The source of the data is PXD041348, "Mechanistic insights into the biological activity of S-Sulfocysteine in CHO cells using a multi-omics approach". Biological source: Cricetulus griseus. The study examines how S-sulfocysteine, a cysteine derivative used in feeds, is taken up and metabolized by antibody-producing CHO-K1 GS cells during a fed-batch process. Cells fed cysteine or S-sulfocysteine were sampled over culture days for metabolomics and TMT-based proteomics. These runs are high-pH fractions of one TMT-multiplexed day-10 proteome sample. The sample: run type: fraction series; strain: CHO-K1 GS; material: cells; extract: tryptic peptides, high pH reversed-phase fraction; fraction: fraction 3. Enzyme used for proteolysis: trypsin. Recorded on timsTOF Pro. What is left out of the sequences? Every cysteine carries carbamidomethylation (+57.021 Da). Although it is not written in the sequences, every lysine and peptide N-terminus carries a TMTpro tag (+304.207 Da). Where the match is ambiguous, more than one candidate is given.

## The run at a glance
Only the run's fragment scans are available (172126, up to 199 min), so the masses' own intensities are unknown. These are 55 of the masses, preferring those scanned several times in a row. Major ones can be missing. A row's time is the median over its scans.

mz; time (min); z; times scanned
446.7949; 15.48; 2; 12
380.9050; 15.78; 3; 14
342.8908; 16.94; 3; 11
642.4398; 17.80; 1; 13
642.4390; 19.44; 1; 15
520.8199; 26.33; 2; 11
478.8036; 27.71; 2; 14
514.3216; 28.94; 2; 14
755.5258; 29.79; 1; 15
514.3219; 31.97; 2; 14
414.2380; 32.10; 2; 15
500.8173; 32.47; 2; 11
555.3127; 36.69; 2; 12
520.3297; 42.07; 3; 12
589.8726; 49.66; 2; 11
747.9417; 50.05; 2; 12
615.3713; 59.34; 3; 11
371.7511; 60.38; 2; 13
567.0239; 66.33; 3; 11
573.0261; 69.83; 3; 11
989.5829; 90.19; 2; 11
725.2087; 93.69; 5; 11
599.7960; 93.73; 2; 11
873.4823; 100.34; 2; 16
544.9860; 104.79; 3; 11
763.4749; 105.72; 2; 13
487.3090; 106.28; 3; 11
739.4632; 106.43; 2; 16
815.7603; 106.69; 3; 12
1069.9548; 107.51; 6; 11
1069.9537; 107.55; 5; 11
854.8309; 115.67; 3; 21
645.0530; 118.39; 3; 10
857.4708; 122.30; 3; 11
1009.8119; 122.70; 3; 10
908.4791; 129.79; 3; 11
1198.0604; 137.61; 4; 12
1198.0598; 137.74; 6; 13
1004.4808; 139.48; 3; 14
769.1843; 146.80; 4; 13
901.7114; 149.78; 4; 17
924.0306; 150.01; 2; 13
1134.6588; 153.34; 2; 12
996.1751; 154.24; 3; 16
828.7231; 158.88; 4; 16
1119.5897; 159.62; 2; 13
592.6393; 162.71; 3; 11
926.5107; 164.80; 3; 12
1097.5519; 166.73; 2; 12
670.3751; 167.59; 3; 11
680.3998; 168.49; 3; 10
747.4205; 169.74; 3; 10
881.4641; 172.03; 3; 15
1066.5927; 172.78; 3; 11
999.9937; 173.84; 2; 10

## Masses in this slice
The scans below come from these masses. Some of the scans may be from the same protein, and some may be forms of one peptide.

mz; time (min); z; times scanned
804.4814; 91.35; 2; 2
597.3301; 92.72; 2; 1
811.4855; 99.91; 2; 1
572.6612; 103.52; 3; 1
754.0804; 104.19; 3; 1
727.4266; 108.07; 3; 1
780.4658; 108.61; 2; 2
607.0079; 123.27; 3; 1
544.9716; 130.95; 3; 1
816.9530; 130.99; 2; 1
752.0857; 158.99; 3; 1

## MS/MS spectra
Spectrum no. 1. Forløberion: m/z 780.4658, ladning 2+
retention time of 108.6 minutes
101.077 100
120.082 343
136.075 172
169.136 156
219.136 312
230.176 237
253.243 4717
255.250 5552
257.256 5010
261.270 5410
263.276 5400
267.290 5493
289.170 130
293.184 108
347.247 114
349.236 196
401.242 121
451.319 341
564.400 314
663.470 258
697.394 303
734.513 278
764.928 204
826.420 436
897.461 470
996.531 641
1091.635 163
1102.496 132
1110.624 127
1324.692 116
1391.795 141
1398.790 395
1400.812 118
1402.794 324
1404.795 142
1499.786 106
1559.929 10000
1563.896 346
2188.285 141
Putative peptide: GSTFEAVLK 0.90
From: Ras-related protein Rab (Rab32, G3I7B3)
Annotation: 120.082 Imm-F, 451.319 y1, 564.400 y2, 663.470 y3, 697.394 b4, 734.513 y4, 826.420 b5, 897.461 b6, 996.531 b7, 1559.929 precursor

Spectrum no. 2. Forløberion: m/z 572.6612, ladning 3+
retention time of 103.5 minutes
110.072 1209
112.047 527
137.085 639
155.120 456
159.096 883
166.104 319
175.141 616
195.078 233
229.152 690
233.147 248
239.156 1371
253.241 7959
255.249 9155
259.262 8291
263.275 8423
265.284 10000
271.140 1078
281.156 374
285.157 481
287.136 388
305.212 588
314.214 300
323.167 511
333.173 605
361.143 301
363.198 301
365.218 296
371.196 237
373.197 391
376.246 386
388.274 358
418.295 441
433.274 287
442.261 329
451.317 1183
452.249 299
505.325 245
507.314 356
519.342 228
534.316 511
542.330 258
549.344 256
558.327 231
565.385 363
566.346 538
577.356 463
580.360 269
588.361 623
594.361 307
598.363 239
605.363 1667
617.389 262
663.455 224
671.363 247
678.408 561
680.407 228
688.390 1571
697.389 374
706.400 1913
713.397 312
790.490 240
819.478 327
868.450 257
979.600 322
Putative peptide: QTATILSMDK 0.90
From: GTP-binding protein 1 (Gtpbp1, A0A8C2MJ36)
Annotation: 305.212 whole tag, 433.274 b1, 451.317 y1, 534.316 b2, 566.346 y2, 577.356 a3, 605.363 b3, 678.408 a4, 688.390 b4-H2O, 697.389 y3, 706.400 b4, 819.478 b5

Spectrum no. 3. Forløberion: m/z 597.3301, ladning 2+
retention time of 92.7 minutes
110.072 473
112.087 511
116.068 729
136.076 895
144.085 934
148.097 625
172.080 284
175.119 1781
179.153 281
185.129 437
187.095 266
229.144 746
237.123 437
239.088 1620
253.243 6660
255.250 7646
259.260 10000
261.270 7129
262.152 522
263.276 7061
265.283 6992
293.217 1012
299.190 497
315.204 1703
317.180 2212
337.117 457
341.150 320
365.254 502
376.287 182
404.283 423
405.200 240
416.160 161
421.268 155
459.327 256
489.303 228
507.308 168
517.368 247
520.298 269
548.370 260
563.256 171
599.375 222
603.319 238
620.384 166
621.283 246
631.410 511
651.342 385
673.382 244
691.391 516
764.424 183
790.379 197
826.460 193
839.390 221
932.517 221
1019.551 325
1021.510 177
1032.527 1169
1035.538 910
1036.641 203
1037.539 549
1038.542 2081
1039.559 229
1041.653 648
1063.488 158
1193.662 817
Putative peptide: VLNWDSR 0.90
From: Ras-related protein Rab (Rab32, G3I7B3)
Annotation: 112.087 Imm-R-NH3, 175.119 y1, 262.152 y2, 376.287 a1, 404.283 b1, 517.368 b2, 563.256 y4, 631.410 b3, 790.379 y6, 932.517 b5, 1019.551 b6, 1193.662 precursor

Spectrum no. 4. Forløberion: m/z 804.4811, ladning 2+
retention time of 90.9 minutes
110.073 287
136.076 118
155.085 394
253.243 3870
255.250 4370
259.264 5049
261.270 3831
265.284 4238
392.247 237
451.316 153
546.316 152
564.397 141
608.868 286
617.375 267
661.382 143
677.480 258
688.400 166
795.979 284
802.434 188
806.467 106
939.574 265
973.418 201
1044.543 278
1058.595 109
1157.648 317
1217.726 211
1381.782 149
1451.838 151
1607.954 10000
Putative peptide: SPGAANELLK 0.90
From: Neuroblastoma-amplified sequence isoform X1 (Nbas, A0A9J7G9A5)
Annotation: 392.247 b1, 451.316 y1, 546.316 b3, 564.397 y2, 608.868 y9++, 677.480 y3, 688.400 b5, 795.979 precursor-NH3++, 802.434 b6, 1157.648 b9, 1607.954 precursor

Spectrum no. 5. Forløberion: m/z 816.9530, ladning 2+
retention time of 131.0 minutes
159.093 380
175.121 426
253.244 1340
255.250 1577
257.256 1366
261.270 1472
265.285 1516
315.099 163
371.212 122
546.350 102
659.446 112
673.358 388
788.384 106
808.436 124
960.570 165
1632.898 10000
Putative peptide: LQLWDIAGQER 0.90
From: Ras-related protein Rab (Rab32, G3I7B3)
Annotation: 159.093 Imm-W, 175.121 y1, 546.350 b2, 659.446 b3, 673.358 y6, 788.384 y7, 808.436 precursor-NH3++, 1632.898 precursor

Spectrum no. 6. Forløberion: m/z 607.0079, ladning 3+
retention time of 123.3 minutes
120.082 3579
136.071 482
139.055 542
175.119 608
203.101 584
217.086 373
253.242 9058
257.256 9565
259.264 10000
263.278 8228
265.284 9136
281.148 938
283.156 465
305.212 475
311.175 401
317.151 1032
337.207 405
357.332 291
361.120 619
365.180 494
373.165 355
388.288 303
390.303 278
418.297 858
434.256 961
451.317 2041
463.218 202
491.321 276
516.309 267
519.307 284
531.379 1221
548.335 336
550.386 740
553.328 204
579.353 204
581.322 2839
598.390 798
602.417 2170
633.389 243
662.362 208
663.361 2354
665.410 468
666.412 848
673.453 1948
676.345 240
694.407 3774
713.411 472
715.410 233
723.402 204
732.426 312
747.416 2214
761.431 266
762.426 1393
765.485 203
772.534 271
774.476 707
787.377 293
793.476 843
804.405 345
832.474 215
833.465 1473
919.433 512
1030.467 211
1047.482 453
Putative peptide: LLAAVQDQCVEIR 0.90
From: Neuroblastoma-amplified sequence isoform X1 (Nbas, A0A9J7G9A5)
Annotation: 175.119 y1, 305.212 whole tag, 390.303 a1, 418.297 b1, 516.309 y4, 531.379 b2, 602.417 b3, 673.453 b4, 676.345 y5, 772.534 b5, 787.377 y6-NH3, 804.405 y6, 919.433 y7, 1030.467 y8-NH3, 1047.482 y8

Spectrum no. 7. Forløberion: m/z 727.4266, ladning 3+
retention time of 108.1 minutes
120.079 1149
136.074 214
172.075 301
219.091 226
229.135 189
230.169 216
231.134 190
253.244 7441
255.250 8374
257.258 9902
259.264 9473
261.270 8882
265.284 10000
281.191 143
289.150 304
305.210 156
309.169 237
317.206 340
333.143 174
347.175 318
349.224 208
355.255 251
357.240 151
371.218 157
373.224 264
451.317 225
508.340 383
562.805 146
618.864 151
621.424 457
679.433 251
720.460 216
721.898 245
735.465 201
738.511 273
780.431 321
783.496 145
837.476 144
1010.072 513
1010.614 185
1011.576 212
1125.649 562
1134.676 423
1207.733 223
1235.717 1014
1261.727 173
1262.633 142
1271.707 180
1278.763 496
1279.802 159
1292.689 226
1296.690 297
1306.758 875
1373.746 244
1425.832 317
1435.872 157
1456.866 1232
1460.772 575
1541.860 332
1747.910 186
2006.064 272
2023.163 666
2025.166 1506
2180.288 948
Putative peptide: SAKDDFTSVIGK 0.90
From: Neuroblastoma-amplified sequence isoform X1 (Nbas, A0A9J7G9A5)
Annotation: 120.079 Imm-F, 451.317 y1, 508.340 y2, 621.424 y3, 721.898 b8-H2O++, 780.431 b9++, 1010.614 b4, 1125.649 b5, 1373.746 b7, 1460.772 b8, 1541.860 b9-H2O

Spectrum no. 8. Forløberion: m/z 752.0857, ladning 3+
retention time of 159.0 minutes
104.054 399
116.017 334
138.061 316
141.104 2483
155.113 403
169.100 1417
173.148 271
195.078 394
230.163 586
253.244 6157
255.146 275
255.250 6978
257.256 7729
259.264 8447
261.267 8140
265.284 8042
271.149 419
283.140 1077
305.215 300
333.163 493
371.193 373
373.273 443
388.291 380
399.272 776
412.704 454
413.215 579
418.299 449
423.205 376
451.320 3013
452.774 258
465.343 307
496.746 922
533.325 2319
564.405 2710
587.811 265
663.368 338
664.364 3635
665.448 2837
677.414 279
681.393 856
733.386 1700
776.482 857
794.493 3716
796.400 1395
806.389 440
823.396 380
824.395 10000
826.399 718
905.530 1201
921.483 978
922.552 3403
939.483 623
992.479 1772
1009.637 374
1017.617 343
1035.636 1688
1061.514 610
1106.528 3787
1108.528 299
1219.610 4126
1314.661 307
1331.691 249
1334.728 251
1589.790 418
Putative peptide: IDMCPANILQETLK 0.99
From: GTP-binding protein 1 (Gtpbp1, A0A8C2MJ36)
Annotation: 104.054 Imm-M, 283.140 PAN internal, 305.215 whole tag, 371.193 LQE internal, 418.299 b1, 451.320 y1, 452.774 y5-H2O++, 533.325 b2, 564.405 y2, 664.364 b3, 665.448 y3, 776.482 y4-H2O, 794.493 y4, 796.400 a4, 806.389 b4-H2O, 824.395 b4, 905.530 y5-NH3, 922.552 y5, 992.479 b6, 1017.617 y6-H2O, 1035.636 y6, 1106.528 b7, 1219.610 b8, 1589.790 b11

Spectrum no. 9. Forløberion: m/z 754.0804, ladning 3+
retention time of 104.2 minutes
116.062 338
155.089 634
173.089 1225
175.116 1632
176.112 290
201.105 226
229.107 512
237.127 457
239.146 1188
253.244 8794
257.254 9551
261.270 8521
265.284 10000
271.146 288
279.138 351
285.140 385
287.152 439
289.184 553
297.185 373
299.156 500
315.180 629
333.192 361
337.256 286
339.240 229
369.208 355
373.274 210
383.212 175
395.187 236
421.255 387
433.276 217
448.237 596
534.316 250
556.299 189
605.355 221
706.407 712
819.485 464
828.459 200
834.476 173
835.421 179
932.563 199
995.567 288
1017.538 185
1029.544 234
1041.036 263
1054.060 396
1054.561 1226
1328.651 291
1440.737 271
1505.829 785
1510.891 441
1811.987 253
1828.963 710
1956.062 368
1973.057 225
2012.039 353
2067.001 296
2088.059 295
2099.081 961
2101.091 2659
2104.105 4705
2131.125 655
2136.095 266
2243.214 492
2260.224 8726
Against scan 2, this peptide measures about 544.26 Da heavier. Recurring here: that scan's b1, b2, b3, b4 and b5. Shifted by that mass: that scan's y1 to 995.567 (y5 here).
Putative peptide: QTATILSMDKDCLR 0.90
From: GTP-binding protein 1 (Gtpbp1, A0A8C2MJ36)
Annotation: 175.116 y1, 433.276 b1, 448.237 y3, 534.316 b2, 605.355 b3, 706.407 b4, 819.485 b5, 828.459 y11++, 932.563 b6, 995.567 y5, 1328.651 y8, 1973.057 b12, 2260.224 precursor

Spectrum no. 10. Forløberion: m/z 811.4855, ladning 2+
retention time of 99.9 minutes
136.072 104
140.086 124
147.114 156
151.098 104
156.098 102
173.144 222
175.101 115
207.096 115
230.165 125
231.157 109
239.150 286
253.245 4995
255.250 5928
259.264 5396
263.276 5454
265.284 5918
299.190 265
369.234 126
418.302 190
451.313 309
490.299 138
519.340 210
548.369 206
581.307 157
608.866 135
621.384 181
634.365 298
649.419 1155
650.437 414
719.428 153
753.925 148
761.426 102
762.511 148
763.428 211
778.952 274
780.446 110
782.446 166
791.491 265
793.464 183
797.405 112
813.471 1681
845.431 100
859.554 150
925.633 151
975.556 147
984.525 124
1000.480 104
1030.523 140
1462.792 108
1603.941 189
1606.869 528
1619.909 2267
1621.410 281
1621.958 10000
Putative peptide: LTDEPLPTK 0.90
From: Ras-related protein Rab (Rab32, G3I7B3)
Annotation: 418.302 b1, 451.313 y1, 519.340 b2, 634.365 b3, 649.419 y3, 762.511 y4, 763.428 b4, 859.554 y5, 1621.958 precursor

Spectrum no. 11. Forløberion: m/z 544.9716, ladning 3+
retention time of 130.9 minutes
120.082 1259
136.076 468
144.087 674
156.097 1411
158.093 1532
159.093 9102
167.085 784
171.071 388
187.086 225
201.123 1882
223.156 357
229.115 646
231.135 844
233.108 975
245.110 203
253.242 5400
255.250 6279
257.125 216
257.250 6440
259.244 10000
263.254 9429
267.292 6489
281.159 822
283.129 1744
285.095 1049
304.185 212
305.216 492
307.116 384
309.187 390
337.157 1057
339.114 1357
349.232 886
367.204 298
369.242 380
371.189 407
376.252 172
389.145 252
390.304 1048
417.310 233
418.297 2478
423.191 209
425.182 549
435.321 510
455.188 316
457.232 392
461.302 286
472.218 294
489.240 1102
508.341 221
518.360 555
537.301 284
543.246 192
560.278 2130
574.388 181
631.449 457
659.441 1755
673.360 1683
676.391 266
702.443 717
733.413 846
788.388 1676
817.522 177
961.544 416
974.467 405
The same neutral mass as scan 5, at another charge and at about the same time. Shared peaks include that scan's b3, y6 and y7.
Putative peptide: LQLWDIAGQER 0.99
From: Ras-related protein Rab (Rab32, G3I7B3)
Annotation: 158.093 y1-NH3, 159.093 Imm-W, 257.125 AGQ internal, 305.216 whole tag, 390.304 a1, 418.297 b1, 472.218 y4-NH3, 489.240 y4, 518.360 a2, 543.246 y5-NH3, 560.278 y5, 631.449 a3, 659.441 b3, 673.360 y6, 788.388 y7, 974.467 y8

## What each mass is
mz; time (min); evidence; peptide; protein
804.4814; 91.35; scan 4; SPGAANELLK; Nbas
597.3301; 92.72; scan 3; VLNWDSR; Rab32
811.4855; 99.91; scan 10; LTDEPLPTK; Rab32
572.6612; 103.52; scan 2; QTATILSMDK; Gtpbp1
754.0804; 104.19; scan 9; QTATILSMDKDCLR; Gtpbp1
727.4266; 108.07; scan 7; SAKDDFTSVIGK; Nbas
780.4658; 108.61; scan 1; GSTFEAVLK; Rab32
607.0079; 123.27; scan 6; LLAAVQDQCVEIR; Nbas
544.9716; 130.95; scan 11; LQLWDIAGQER; Rab32
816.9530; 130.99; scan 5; LQLWDIAGQER; Rab32
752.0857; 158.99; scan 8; IDMCPANILQETLK; Gtpbp1

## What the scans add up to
- Scans 1, 3, 5, 10 and 11: 4 peptides of Ras-related protein Rab (Rab32, G3I7B3). These scans cover residues 64-70, 75-85, 109-117 and 209-217 of its 223 residues.
- Scans 2, 8 and 9: 3 peptides of GTP-binding protein 1 (Gtpbp1, A0A8C2MJ36). These scans cover residues 310-323 and 520-533 of its 669 residues.
- Scans 4, 6 and 7: 3 peptides of Neuroblastoma-amplified sequence isoform X1 (Nbas, A0A9J7G9A5). These scans cover residues 99-123 and 945-954 of its 2360 residues.